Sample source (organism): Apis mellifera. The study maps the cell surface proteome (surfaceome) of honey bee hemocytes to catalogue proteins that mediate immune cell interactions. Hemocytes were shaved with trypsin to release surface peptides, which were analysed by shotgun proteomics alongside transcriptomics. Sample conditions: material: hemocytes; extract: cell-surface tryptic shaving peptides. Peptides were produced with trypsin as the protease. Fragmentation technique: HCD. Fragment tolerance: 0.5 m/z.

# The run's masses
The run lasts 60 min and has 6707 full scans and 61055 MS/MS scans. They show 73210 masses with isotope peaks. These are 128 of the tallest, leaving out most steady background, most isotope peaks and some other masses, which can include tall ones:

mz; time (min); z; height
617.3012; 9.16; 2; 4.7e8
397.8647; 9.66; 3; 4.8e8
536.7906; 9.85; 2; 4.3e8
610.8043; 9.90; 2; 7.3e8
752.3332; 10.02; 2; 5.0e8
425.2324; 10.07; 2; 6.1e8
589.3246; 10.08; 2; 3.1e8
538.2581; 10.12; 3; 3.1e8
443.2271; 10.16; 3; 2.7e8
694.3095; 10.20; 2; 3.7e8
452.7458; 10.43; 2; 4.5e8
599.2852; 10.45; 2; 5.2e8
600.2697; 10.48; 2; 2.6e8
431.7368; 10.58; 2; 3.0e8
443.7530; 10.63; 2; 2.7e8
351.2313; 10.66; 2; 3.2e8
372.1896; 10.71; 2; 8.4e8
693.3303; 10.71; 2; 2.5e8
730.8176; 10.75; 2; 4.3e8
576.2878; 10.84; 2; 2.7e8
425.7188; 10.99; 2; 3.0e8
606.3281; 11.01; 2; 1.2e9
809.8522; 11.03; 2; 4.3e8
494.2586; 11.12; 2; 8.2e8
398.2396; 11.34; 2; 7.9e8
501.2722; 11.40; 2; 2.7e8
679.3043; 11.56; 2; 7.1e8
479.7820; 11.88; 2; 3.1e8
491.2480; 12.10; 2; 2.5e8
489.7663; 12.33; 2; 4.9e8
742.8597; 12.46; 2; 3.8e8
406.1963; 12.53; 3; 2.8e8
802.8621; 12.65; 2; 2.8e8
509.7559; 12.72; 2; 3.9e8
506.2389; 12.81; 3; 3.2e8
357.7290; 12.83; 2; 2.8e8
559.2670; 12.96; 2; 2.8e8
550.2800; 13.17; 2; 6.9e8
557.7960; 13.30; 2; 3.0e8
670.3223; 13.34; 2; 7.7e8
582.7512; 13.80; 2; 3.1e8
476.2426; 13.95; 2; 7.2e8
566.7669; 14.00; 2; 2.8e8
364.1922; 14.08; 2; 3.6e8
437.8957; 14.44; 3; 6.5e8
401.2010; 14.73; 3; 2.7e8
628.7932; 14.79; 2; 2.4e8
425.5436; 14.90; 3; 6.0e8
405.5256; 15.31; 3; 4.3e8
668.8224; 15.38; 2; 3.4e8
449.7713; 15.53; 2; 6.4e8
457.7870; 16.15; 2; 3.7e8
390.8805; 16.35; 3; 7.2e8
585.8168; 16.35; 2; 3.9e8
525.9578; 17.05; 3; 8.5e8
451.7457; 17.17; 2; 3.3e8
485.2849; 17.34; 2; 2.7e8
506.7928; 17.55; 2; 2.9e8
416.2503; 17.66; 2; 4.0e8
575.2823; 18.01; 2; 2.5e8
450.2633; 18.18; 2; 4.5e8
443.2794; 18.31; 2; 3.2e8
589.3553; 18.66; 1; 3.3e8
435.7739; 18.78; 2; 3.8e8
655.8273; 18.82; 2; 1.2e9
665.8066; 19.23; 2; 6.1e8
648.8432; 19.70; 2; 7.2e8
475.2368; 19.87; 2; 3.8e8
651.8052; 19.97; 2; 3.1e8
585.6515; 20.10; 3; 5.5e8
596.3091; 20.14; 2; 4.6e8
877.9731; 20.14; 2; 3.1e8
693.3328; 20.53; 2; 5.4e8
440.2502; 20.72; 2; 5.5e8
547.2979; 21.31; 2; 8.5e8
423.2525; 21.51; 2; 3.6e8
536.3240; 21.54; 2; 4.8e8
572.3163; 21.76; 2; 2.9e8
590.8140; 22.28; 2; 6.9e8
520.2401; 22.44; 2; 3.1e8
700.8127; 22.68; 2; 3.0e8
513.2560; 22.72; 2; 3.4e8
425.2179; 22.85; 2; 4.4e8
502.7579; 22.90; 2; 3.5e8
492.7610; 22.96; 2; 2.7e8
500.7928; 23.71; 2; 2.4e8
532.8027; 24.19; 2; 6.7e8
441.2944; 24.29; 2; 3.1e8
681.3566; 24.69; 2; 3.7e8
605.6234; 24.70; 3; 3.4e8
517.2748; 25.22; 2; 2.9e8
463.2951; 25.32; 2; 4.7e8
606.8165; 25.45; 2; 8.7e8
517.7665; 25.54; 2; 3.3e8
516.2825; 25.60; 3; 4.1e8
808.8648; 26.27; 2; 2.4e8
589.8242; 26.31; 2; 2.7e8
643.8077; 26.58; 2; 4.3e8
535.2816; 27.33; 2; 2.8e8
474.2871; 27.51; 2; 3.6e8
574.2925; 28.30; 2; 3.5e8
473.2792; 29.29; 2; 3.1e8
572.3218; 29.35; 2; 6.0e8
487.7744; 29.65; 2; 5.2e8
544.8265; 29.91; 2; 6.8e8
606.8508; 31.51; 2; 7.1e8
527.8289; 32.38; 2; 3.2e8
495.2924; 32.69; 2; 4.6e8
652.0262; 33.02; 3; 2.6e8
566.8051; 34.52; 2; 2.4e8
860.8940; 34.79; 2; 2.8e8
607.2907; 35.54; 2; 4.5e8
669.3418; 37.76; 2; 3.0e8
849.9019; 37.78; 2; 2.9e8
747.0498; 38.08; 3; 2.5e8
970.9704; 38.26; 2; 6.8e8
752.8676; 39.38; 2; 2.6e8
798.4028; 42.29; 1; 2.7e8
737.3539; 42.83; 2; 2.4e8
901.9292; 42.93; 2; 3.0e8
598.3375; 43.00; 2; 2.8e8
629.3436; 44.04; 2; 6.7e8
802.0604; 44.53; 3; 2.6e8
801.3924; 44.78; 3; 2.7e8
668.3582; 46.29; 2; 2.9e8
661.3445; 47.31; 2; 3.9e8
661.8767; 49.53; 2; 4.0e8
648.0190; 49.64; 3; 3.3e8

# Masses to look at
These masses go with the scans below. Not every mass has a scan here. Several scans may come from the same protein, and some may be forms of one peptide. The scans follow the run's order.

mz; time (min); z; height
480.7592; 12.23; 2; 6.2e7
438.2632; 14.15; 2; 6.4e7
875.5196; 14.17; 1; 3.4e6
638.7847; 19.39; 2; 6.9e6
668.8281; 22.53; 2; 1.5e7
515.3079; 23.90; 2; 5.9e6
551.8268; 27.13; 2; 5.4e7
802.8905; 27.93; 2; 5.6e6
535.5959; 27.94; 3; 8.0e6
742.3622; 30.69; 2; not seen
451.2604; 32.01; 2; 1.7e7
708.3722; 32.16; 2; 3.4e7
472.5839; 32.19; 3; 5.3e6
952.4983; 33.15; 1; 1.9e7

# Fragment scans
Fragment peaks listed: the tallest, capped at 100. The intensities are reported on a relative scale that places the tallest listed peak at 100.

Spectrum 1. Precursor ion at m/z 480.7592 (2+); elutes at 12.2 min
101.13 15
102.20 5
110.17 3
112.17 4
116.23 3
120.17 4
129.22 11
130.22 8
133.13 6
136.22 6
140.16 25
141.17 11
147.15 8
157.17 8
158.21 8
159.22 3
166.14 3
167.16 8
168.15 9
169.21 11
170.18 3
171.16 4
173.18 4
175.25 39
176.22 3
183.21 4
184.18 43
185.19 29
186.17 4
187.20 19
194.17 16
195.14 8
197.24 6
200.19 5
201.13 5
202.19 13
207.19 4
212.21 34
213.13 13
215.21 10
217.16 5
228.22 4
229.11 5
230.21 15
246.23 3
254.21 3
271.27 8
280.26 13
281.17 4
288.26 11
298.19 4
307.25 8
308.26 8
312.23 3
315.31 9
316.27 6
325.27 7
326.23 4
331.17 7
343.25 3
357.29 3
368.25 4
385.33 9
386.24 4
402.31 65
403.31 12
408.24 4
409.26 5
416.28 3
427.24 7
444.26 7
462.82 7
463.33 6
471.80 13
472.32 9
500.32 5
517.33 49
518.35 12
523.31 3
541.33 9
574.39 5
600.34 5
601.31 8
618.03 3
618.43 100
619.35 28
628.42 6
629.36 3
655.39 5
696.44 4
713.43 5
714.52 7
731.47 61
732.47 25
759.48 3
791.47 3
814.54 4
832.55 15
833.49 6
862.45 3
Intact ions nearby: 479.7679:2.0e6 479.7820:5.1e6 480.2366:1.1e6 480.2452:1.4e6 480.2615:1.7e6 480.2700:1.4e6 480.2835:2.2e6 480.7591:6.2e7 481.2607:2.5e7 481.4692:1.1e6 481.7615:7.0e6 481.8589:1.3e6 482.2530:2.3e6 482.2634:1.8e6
Peptide: QTLTDNLR
Match confidence: 0.99
What each peak is:
y1: 175.25
y2: 288.26
y3: 402.31
y4: 517.33
y5: 618.43
y6: 731.47
y7: 832.55
b2: 230.21
b3: 343.25
b4: 444.26
y1-H2O: 157.17
y2-NH3: 271.27
y3-NH3: 385.33
y4-NH3: 500.32
y5-H2O: 600.34
y6-H2O: 713.43
y7-H2O: 814.54
b2-H2O: 212.21
b3-H2O: 325.27
b5-H2O: 541.33
b6-H2O: 655.39
a1: 101.13
a2: 202.19
a3: 315.31
prec-H2O^2: 471.80
y3+i: 403.31
y4+i: 518.35
y5+i: 619.35
y6+i: 732.47
y7+i: 833.49

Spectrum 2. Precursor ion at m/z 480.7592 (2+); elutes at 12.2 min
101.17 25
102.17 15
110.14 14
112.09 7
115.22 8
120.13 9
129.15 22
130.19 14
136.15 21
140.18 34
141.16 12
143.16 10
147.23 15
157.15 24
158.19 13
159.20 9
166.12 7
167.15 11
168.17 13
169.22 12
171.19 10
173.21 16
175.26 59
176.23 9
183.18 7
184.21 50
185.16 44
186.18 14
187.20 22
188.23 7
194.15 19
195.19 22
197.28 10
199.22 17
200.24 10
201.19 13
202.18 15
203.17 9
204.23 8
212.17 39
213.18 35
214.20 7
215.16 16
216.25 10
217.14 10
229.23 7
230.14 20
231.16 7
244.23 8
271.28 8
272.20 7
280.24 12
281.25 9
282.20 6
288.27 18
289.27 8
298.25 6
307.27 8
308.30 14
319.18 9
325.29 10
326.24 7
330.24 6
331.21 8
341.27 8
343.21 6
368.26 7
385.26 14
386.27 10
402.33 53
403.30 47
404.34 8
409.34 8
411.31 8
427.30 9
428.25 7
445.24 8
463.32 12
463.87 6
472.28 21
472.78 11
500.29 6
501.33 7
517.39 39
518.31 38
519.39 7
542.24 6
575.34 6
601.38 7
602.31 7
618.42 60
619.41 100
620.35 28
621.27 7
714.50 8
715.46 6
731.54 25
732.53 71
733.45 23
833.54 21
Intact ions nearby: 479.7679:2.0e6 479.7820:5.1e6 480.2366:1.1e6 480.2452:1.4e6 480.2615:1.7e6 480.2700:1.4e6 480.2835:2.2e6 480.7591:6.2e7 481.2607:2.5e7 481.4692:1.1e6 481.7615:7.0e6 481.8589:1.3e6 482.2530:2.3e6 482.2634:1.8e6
Same precursor as scan 1 and at about the same time. Recurring here: scan 1's b2, b3, y1, y2, y3, y4, y5 and y6.
Peptide: QTLTDNLR
Match confidence: 0.99
What each peak is:
y1: 175.26
y2: 288.27
y3: 402.33
y4: 517.39
y5: 618.42
y6: 731.54
b2: 230.14
b3: 343.21
y1-H2O: 157.15
y2-NH3: 271.28
y4-NH3: 500.29
y5-NH3: 601.38
y6-NH3: 714.50
b2-H2O: 212.17
b3-H2O: 325.29
b4-NH3: 427.30
b5-NH3: 542.24
a1: 101.17
a2: 202.18

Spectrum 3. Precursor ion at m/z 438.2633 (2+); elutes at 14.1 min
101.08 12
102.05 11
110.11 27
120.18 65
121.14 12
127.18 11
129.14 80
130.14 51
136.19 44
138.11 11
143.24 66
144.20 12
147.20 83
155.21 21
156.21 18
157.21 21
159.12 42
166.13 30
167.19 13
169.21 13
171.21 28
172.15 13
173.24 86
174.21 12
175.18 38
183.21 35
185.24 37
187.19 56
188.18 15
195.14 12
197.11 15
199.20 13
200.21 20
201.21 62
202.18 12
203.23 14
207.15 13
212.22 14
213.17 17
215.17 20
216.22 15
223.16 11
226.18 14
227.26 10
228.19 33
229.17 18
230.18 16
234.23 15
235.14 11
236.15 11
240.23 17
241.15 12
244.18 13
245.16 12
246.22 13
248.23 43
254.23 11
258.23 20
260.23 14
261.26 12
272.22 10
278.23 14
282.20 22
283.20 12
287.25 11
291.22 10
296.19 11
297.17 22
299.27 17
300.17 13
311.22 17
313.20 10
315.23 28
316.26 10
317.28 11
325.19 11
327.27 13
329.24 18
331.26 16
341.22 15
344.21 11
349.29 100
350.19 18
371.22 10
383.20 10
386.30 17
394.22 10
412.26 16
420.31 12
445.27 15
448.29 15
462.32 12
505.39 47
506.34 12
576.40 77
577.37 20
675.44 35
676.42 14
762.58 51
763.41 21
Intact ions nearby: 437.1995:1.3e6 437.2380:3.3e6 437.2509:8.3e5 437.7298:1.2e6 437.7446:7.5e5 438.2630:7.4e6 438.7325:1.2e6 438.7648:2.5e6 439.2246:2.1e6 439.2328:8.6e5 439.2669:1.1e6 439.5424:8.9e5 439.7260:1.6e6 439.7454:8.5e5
Peptide: ISVAGVTTK
Match confidence: 0.99
What each peak is:
y1: 147.20
y2: 248.23
y3: 349.29
y4: 448.29
y5: 505.39
y6: 576.40
y7: 675.44
y8: 762.58
b2: 201.21
b4: 371.22
y1-H2O: 129.14
y3-H2O: 331.26
b2-H2O: 183.21
b3-H2O: 282.20
a2: 173.24
a3: 272.22
y3+i: 350.19
y5+i: 506.34
y6+i: 577.37
y7+i: 676.42
y8+i: 763.41

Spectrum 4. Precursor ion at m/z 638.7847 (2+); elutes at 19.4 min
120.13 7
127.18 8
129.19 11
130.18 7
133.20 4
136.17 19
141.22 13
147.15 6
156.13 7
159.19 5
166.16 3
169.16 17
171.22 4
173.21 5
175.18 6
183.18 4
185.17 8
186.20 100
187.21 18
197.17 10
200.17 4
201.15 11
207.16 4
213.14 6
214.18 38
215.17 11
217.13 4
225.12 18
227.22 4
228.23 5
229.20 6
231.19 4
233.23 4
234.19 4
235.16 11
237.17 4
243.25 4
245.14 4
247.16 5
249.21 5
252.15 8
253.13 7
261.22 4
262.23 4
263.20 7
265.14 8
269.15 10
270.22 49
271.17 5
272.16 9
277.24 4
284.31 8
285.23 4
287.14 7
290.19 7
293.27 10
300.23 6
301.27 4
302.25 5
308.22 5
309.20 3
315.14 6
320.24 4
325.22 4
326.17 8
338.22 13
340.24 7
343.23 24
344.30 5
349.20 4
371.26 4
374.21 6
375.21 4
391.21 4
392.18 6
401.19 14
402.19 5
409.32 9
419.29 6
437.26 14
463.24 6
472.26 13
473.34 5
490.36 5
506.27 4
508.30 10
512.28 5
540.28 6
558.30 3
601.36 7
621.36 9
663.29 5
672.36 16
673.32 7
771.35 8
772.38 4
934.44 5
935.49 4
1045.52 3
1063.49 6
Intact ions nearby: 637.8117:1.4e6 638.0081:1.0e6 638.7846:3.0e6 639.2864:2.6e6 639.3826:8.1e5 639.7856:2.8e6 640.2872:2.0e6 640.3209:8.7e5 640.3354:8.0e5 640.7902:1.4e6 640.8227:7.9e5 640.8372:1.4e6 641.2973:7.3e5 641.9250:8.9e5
Peptide: NVEYVAEAMHN
Match confidence: 0.99
What each peak is:
y1: 133.20
y2: 270.22
y3: 401.19
y4: 472.26
y5: 601.36
y6: 672.36
y7: 771.35
y8: 934.44
y9: 1063.49
b2: 214.18
b3: 343.23
b4: 506.27
y2-H2O: 252.15
y9-H2O: 1045.52
b2-NH3: 197.17
b3-H2O: 325.22
b3-NH3: 326.17
a2: 186.20
a3: 315.14
immonium Y: 136.17
y3+i: 402.19
y4+i: 473.34
y6+i: 673.32
y7+i: 772.38

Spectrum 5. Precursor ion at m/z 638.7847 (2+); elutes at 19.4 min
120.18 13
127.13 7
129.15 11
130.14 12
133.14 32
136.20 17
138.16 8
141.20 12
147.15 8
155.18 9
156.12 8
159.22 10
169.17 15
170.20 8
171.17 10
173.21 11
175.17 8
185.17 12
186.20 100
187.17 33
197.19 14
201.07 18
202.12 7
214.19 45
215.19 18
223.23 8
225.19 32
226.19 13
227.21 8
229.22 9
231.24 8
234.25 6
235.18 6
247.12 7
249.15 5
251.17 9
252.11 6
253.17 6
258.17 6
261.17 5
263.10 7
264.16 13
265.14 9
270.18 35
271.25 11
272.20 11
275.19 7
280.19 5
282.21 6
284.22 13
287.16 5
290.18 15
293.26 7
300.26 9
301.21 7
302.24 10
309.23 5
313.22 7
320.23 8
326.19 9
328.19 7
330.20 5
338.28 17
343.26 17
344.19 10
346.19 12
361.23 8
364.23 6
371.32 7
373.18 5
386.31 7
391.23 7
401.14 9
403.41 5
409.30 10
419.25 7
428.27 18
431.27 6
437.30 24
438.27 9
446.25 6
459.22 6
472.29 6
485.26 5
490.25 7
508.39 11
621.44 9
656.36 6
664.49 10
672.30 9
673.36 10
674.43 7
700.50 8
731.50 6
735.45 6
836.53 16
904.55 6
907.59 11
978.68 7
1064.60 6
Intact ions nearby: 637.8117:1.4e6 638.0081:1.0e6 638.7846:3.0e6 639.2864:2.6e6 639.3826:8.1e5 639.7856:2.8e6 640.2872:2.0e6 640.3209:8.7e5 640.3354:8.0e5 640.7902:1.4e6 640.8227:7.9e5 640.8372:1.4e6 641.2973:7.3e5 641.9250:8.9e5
Same precursor as scan 4 and at about the same time. The peaks in common include that scan's b2, b3, y1, y2, y3, y4 and y6.
Peptide: NVEYVAEAMHN
Match confidence: 0.99
What each peak is:
y1: 133.14
y2: 270.18
y3: 401.14
y4: 472.29
y6: 672.30
b2: 214.19
b3: 343.26
y2-NH3: 253.17
b2-NH3: 197.19
b3-NH3: 326.19
a2: 186.20
immonium Y: 136.20

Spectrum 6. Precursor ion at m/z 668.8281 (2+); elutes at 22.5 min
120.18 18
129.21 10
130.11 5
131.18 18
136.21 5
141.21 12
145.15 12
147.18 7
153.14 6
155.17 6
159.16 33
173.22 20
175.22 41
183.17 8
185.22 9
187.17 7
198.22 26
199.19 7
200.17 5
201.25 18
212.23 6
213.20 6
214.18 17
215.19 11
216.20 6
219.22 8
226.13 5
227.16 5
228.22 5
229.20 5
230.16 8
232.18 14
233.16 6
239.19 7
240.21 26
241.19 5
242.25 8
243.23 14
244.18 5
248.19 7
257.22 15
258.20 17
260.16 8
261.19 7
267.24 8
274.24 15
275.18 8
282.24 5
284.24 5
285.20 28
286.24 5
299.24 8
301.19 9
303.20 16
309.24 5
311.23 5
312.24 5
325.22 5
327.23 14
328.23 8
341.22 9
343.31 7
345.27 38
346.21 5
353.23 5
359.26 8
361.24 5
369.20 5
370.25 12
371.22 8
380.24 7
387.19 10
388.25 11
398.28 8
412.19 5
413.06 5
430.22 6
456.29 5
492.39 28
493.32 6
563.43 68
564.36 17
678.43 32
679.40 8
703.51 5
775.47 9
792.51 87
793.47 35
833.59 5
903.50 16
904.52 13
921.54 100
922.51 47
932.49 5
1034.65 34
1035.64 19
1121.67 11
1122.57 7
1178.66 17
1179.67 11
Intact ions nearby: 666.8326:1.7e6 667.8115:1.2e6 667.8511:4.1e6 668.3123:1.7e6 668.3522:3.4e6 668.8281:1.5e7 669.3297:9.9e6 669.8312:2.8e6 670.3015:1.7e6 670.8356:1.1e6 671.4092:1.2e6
Peptide: ASGSLENDAFAVR
Match confidence: 0.99
What each peak is:
y1: 175.22
y2: 274.24
y3: 345.27
y4: 492.39
y5: 563.43
y6: 678.43
y7: 792.51
y8: 921.54
y9: 1034.65
y10: 1121.67
y11: 1178.66
b2: 159.16
b3: 216.20
b4: 303.20
y2-NH3: 257.22
y3-H2O: 327.23
y7-NH3: 775.47
y8-H2O: 903.50
b2-H2O: 141.21
b3-H2O: 198.22
b4-H2O: 285.20
b5-H2O: 398.28
a2: 131.18
immonium F: 120.18
y4+i: 493.32
y5+i: 564.36
y6+i: 679.40
y7+i: 793.47
y8+i: 922.51
y9+i: 1035.64
y10+i: 1122.57
y11+i: 1179.67

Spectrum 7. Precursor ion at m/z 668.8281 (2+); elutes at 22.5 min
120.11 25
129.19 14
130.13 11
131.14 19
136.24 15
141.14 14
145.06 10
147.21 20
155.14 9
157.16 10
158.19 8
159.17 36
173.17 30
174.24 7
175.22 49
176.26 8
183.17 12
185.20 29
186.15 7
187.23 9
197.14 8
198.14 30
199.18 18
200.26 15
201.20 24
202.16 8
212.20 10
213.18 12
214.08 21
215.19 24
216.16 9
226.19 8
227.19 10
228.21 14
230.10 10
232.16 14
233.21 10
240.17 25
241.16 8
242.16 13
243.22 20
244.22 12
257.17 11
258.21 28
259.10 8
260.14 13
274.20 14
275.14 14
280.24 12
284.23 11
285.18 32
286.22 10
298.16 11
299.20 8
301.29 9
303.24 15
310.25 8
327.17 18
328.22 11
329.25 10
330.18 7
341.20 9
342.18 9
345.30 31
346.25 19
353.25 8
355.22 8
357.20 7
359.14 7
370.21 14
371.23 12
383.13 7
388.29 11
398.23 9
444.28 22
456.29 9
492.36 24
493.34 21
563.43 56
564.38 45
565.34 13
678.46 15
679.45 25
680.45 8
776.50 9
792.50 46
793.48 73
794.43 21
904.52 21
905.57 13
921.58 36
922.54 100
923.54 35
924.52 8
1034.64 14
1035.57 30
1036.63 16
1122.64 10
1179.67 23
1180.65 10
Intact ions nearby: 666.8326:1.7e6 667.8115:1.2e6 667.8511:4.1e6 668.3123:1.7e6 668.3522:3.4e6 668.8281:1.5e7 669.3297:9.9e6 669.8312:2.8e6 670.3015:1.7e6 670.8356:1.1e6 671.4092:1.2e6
Same precursor as scan 6 and at about the same time. Shared peaks include scan 6's y2, y3, y4, y5, y6, y7, y8 and y9.
Peptide: ASGSLENDAFAVR
Match confidence: 0.99
What each peak is:
y1: 175.22
y2: 274.20
y3: 345.30
y4: 492.36
y5: 563.43
y6: 678.46
y7: 792.50
y8: 921.58
y9: 1034.64
b2: 159.17
b3: 216.16
b4: 303.24
y1-H2O: 157.16
y8-NH3: 904.52
b2-H2O: 141.14
b3-H2O: 198.14
b4-H2O: 285.18
b5-H2O: 398.23
a2: 131.14
a5: 388.29
immonium F: 120.11
y8-NH3+i: 905.57

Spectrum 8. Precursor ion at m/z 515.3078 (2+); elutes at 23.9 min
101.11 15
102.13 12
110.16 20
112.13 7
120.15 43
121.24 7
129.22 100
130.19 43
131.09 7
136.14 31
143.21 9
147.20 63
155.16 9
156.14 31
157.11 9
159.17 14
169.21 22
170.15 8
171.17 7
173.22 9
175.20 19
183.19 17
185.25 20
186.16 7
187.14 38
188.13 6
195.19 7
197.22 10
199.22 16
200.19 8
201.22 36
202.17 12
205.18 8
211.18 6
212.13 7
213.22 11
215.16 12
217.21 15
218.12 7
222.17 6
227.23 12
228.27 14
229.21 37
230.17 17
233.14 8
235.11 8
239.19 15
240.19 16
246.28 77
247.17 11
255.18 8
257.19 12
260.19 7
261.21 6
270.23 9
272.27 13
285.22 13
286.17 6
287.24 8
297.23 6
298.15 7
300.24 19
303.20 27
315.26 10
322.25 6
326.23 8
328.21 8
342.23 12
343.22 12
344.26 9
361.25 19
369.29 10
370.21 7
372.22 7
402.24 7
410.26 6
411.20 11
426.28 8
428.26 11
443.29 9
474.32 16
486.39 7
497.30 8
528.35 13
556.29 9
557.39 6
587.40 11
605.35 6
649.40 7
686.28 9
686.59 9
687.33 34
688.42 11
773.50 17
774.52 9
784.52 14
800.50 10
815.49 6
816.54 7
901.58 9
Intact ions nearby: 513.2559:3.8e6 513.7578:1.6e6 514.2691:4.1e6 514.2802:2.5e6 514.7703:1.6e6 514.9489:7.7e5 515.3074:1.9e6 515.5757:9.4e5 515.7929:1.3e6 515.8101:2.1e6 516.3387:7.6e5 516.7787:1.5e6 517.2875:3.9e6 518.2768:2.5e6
Peptide: KQWLIDVK
Match confidence: 0.99
What each peak is:
y1: 147.20
y2: 246.28
y3: 361.25
y4: 474.32
y5: 587.40
y6: 773.50
y7: 901.58
b2: 257.19
b3: 443.29
b4: 556.29
b6: 784.52
y1-H2O: 129.22
y3-H2O: 343.22
b2-H2O: 239.19
b2-NH3: 240.19
b3-NH3: 426.28
a1: 101.11
a2: 229.21
immonium W: 159.17
y6+i: 774.52

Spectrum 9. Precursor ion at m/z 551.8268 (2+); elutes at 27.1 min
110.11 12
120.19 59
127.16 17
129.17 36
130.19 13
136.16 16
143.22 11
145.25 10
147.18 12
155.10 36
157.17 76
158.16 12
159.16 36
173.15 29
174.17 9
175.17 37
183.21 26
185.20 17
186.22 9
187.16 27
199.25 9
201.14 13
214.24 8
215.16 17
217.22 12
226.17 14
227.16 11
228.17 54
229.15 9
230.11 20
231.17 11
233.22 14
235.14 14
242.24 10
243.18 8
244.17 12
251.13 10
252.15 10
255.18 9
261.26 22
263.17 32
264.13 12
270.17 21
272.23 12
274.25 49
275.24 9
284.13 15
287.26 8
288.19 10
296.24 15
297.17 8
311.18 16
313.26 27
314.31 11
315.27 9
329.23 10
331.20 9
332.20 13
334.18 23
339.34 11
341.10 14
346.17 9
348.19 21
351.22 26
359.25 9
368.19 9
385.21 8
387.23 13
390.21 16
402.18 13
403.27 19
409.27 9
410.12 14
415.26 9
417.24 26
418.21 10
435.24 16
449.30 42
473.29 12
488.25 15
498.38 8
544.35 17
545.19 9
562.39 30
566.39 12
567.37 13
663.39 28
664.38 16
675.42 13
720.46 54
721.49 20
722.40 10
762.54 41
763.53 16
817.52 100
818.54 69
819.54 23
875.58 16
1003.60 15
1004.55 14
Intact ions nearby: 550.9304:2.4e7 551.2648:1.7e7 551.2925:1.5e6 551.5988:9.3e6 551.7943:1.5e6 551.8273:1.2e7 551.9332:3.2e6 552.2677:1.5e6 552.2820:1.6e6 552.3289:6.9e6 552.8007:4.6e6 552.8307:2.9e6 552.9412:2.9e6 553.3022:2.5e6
Peptide: VGALSIITSNK
Match confidence: 0.99
What each peak is:
y1: 147.18
y2: 261.26
y3: 348.19
y4: 449.30
y5: 562.39
y6: 675.42
y7: 762.54
y8: 875.58
y10: 1003.60
b2: 157.17
b3: 228.17
y2-NH3: 244.17
y3-NH3: 331.20
y5-H2O: 544.35
a2: 129.17
a4: 313.26
y7+i: 763.53

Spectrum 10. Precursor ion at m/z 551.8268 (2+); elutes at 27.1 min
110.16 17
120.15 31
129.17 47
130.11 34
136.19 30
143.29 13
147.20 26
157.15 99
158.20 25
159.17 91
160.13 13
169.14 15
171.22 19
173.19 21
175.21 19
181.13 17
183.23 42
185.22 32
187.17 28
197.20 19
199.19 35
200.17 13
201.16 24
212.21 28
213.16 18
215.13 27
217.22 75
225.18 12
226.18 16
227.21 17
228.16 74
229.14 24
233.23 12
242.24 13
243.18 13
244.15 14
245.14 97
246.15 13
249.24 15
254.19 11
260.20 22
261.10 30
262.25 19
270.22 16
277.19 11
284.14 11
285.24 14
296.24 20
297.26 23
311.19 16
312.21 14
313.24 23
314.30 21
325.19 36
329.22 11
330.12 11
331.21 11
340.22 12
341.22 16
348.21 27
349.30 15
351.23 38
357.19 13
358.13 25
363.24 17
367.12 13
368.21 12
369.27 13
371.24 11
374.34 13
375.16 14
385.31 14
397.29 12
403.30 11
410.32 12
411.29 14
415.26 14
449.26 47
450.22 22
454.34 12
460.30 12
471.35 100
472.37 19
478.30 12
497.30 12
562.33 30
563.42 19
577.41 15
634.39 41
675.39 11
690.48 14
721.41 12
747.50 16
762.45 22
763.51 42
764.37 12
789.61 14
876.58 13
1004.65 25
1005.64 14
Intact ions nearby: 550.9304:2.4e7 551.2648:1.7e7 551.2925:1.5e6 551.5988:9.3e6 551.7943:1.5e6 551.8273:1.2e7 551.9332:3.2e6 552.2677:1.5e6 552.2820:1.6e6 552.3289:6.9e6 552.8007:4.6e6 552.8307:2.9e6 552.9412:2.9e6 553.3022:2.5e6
The same precursor as scan 9 and at about the same time. Recurring here: scan 9's b3, y1, y2, y3, y4, y5, y6 and y7.
Peptide: VGALSIITSNK
Match confidence: 0.99
What each peak is:
y1: 147.20
y2: 261.10
y3: 348.21
y4: 449.26
y5: 562.33
y6: 675.39
y7: 762.45
b2: 157.15
b3: 228.16
b4: 341.22
y2-H2O: 243.18
y2-NH3: 244.15
a2: 129.17
a4: 313.24

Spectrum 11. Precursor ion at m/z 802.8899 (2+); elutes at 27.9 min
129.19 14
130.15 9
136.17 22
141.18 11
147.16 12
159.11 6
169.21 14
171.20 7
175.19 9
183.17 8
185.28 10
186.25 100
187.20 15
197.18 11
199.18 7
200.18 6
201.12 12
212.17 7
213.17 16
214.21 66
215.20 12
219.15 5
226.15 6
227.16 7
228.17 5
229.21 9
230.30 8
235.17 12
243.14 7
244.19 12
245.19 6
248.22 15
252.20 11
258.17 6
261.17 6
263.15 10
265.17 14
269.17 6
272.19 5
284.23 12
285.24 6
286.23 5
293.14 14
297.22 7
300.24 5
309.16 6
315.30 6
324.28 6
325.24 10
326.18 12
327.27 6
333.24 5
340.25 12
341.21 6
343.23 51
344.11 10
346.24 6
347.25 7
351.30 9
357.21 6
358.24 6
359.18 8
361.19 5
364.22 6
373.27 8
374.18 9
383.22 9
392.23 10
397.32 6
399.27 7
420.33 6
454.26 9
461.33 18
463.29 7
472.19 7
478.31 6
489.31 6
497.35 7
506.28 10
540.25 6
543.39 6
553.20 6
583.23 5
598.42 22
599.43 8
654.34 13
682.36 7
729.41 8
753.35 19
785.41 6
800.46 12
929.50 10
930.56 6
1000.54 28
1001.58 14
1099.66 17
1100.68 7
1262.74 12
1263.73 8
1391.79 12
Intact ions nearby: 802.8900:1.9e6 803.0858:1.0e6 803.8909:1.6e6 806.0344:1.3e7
Against scan 4, the neutral mass is about 328.21 Da heavier. Recurring here: that scan's b2, b3 and b4. Moved by the same mass: scan 4's y1 to 461.33 (y4 here), y2 to 598.42 (y5 here), y3 to 729.41 (y6 here), y4 to 800.46 (y7 here), y5 to 929.50 (y8 here).
Peptide: NVEYVAEAMHNVTK
Match confidence: 0.99
What each peak is:
y1: 147.16
y2: 248.22
y3: 347.25
y4: 461.33
y5: 598.42
y6: 729.41
y7: 800.46
y8: 929.50
y9: 1000.54
y10: 1099.66
y11: 1262.74
y12: 1391.79
b2: 214.21
b3: 343.23
b4: 506.28
y1-H2O: 129.19
b2-NH3: 197.18
b3-H2O: 325.24
b3-NH3: 326.18
b4-NH3: 489.31
a2: 186.25
a3: 315.30
a4: 478.31
immonium Y: 136.17
y5+i: 599.43
y8+i: 930.56
y9+i: 1001.58
y10+i: 1100.68
y11+i: 1263.73

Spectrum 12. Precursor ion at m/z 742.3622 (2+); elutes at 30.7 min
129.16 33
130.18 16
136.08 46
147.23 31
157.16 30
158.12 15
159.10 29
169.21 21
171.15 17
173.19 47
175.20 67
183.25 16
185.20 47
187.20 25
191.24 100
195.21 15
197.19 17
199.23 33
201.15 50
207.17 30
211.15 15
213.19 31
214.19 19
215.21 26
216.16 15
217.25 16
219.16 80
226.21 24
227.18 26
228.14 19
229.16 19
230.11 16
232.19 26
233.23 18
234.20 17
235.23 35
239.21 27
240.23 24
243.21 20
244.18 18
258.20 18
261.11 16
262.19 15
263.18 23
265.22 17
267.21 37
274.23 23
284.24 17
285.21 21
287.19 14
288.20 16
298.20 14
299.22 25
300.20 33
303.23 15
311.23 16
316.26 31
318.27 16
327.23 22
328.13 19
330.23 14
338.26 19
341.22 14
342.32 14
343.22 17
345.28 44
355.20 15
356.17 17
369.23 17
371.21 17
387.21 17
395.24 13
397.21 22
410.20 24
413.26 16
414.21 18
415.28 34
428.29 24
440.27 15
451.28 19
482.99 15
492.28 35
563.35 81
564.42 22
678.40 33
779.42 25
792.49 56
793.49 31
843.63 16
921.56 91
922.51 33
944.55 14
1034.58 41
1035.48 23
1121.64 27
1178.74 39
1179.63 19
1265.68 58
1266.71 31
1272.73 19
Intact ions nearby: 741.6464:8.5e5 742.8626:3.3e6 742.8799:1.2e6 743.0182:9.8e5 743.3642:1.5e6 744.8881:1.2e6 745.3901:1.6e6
Relative to scan 6, the neutral mass is about 147.07 Da heavier. Shared peaks include that scan's y3, y4, y6, y7, y8, y9, y10 and y11.
Peptide: FASGSLENDAFAVR
Match confidence: 0.99
What each peak is:
y1: 175.20
y2: 274.23
y3: 345.28
y4: 492.28
y6: 678.40
y7: 792.49
y8: 921.56
y9: 1034.58
y10: 1121.64
y11: 1178.74
y12: 1265.68
b2: 219.16
y1-H2O: 157.16
y3-H2O: 327.23
b2-H2O: 201.15
b3-H2O: 288.20
a2: 191.24
y5 or b6: 563.35
y7+i: 793.49
y8+i: 922.51
y9+i: 1035.48
y11+i: 1179.63
y12+i: 1266.71

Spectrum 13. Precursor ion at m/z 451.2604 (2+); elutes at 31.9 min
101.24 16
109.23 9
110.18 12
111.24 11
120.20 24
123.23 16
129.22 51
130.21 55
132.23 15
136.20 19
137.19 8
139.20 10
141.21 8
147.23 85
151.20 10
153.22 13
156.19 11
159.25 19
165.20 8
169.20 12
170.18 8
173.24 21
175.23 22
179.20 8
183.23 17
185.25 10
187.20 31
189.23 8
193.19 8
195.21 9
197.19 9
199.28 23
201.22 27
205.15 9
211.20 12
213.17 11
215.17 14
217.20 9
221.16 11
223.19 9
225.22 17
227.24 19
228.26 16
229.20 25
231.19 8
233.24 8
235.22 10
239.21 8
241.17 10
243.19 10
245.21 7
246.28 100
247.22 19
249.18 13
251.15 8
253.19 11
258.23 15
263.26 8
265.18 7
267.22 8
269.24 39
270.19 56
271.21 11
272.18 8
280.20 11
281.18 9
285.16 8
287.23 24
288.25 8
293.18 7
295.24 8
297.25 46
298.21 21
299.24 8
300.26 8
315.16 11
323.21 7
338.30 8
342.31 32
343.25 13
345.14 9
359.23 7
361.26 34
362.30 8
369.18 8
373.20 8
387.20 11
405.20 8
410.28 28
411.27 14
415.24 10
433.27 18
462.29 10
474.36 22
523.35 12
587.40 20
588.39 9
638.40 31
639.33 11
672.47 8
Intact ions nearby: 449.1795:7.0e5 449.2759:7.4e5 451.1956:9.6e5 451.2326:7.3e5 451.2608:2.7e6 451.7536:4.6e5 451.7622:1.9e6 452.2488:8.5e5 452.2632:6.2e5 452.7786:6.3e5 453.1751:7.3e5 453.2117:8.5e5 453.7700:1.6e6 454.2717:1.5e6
Relative to scan 8, this peptide measures about 128.09 Da lighter. Shared peaks include that scan's y1, y2, y3, y4 and y5. Shifted by that mass: scan 8's b3 to 315.16 (b2 here).
Peptide: QWLIDVK
Match confidence: 0.99
What each peak is:
y1: 147.23
y2: 246.28
y3: 361.26
y4: 474.36
y5: 587.40
b2: 315.16
y1-H2O: 129.22
b2-H2O: 297.25
b3-H2O: 410.28
b4-H2O: 523.35
b5-H2O: 638.40
a2: 287.23
y3+i: 362.30
y5+i: 588.39

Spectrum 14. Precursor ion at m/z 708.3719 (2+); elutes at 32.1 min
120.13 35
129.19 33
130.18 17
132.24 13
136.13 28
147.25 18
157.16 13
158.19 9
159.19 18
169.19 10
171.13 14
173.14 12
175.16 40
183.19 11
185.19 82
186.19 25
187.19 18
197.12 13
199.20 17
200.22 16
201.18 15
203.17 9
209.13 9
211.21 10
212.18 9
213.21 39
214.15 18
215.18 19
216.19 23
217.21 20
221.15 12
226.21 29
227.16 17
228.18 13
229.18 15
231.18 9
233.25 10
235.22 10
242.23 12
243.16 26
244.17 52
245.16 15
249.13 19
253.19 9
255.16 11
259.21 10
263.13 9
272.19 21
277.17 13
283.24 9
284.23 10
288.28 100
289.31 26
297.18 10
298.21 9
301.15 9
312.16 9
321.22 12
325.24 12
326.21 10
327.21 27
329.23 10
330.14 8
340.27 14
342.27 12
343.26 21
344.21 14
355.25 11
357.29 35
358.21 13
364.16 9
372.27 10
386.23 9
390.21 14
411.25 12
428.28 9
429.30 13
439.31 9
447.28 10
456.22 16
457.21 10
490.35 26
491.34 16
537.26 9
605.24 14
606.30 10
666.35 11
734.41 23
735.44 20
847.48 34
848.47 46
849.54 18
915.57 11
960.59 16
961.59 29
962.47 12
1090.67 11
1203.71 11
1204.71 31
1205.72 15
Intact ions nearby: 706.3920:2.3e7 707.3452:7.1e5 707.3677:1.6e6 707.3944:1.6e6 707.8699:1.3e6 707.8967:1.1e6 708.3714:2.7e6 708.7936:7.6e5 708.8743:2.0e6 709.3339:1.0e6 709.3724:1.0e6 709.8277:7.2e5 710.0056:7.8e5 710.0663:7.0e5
Peptide: IVNEILEDSDLR
Match confidence: 0.99
What each peak is:
y1: 175.16
y2: 288.28
y4: 490.35
y5: 605.24
y6: 734.41
y7: 847.48
y8: 960.59
y10: 1203.71
b2: 213.21
b3: 327.21
b4: 456.22
y1-H2O: 157.16
y3-NH3: 386.23
b4-NH3: 439.31
a2: 185.19
a4: 428.28

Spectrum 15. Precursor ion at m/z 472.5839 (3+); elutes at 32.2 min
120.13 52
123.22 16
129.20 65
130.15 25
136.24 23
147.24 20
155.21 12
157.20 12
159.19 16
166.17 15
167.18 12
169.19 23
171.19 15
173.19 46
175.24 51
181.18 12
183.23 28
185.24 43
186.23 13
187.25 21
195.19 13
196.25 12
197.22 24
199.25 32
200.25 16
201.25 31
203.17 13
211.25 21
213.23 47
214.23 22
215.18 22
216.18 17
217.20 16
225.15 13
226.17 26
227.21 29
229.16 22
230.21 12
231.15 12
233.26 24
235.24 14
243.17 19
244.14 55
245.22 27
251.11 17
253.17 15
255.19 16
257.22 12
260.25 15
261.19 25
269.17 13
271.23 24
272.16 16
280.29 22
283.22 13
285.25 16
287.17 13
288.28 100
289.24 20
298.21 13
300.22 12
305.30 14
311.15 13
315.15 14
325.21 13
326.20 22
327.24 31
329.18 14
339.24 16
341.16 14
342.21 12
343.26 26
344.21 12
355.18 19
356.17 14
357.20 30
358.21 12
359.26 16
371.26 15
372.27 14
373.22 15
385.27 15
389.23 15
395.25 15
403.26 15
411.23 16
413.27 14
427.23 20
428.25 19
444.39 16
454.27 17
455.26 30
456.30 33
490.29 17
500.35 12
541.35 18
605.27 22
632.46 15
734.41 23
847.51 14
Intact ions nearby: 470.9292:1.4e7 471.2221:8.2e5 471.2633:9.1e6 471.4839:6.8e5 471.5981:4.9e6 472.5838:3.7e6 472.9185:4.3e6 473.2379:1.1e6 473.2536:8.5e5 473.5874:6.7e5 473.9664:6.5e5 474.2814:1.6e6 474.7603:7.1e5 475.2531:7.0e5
Same neutral mass as scan 14, in a different charge state and at about the same time. Recurring here: that scan's b3, b4, y1, y2, y4, y5, y6 and y7.
Peptide: IVNEILEDSDLR
Match confidence: 0.99
What each peak is:
y1: 175.24
y2: 288.28
y3: 403.26
y4: 490.29
y5: 605.27
y6: 734.41
y7: 847.51
b2: 213.23
b3: 327.24
b4: 456.30
y1-H2O: 157.20
y3-H2O: 385.27
b2-H2O: 195.19
a2: 185.24

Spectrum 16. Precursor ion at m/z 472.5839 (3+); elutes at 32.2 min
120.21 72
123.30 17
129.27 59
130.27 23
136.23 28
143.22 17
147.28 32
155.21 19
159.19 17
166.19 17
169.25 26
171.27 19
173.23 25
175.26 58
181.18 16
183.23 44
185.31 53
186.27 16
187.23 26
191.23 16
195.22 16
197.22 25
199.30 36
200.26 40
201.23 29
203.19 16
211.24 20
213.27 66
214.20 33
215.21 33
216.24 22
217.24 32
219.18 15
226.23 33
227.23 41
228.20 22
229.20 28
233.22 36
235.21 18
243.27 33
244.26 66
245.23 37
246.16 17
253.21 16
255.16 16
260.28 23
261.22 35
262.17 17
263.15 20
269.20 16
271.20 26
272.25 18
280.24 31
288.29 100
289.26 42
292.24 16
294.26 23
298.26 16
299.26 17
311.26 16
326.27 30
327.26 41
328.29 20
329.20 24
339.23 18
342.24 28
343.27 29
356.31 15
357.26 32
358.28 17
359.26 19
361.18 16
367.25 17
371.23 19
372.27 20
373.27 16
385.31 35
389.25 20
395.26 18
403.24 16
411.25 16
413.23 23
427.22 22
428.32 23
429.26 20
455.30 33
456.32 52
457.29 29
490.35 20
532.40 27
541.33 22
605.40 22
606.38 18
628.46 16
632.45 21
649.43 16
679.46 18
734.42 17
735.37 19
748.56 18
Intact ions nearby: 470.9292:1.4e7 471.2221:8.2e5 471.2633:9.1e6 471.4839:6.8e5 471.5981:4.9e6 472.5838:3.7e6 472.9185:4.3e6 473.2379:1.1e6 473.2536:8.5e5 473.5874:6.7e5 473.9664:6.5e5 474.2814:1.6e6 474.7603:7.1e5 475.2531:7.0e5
Same precursor as scan 15 and at about the same time. The peaks in common include scan 15's b3, b4, y1, y2, y3, y4, y5 and y6.
Peptide: IVNEILEDSDLR
Match confidence: 0.99
What each peak is:
y1: 175.26
y2: 288.29
y3: 403.24
y4: 490.35
y5: 605.40
y6: 734.42
b2: 213.27
b3: 327.26
b4: 456.32
b2-H2O: 195.22
a2: 185.31
a3: 299.26

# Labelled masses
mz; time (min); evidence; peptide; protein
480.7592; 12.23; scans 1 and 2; QTLTDNLR; Aspartate aminotransferase (A0A7M7R6C8)
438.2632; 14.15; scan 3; ISVAGVTTK; Aspartate aminotransferase (A0A7M7R6C8)
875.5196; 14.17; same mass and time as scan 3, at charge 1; ISVAGVTTK; Aspartate aminotransferase (A0A7M7R6C8)
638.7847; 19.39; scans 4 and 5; NVEYVAEAMHN; Aspartate aminotransferase (A0A7M7R6C8)
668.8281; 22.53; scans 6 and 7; ASGSLENDAFAVR; Aspartate aminotransferase (A0A7M7R6C8)
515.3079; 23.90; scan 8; KQWLIDVK; Aspartate aminotransferase (A0A7M7R6C8)
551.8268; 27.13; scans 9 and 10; VGALSIITSNK; Aspartate aminotransferase (A0A7M7R6C8)
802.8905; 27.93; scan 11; NVEYVAEAMHNVTK; Aspartate aminotransferase (A0A7M7R6C8)
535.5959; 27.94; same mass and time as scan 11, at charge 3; NVEYVAEAMHNVTK; Aspartate aminotransferase (A0A7M7R6C8)
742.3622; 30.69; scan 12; FASGSLENDAFAVR; Aspartate aminotransferase (A0A7M7R6C8)
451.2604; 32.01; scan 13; QWLIDVK; Aspartate aminotransferase (A0A7M7R6C8)
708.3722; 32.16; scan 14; IVNEILEDSDLR; Aspartate aminotransferase (A0A7M7R6C8)
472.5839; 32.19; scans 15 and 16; IVNEILEDSDLR; Aspartate aminotransferase (A0A7M7R6C8)
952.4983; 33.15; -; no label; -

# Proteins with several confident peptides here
- Scans 1, 2, 3, 4, 5, 6, 7, 8, 9, 10, 11, 12, 13, 14, 15 and 16: 10 peptides of Aspartate aminotransferase (412675, A0A7M7R6C8). These scans cover residues 248-261, 287-297, 325-344, 355-362 and 407-429 of its 429 residues.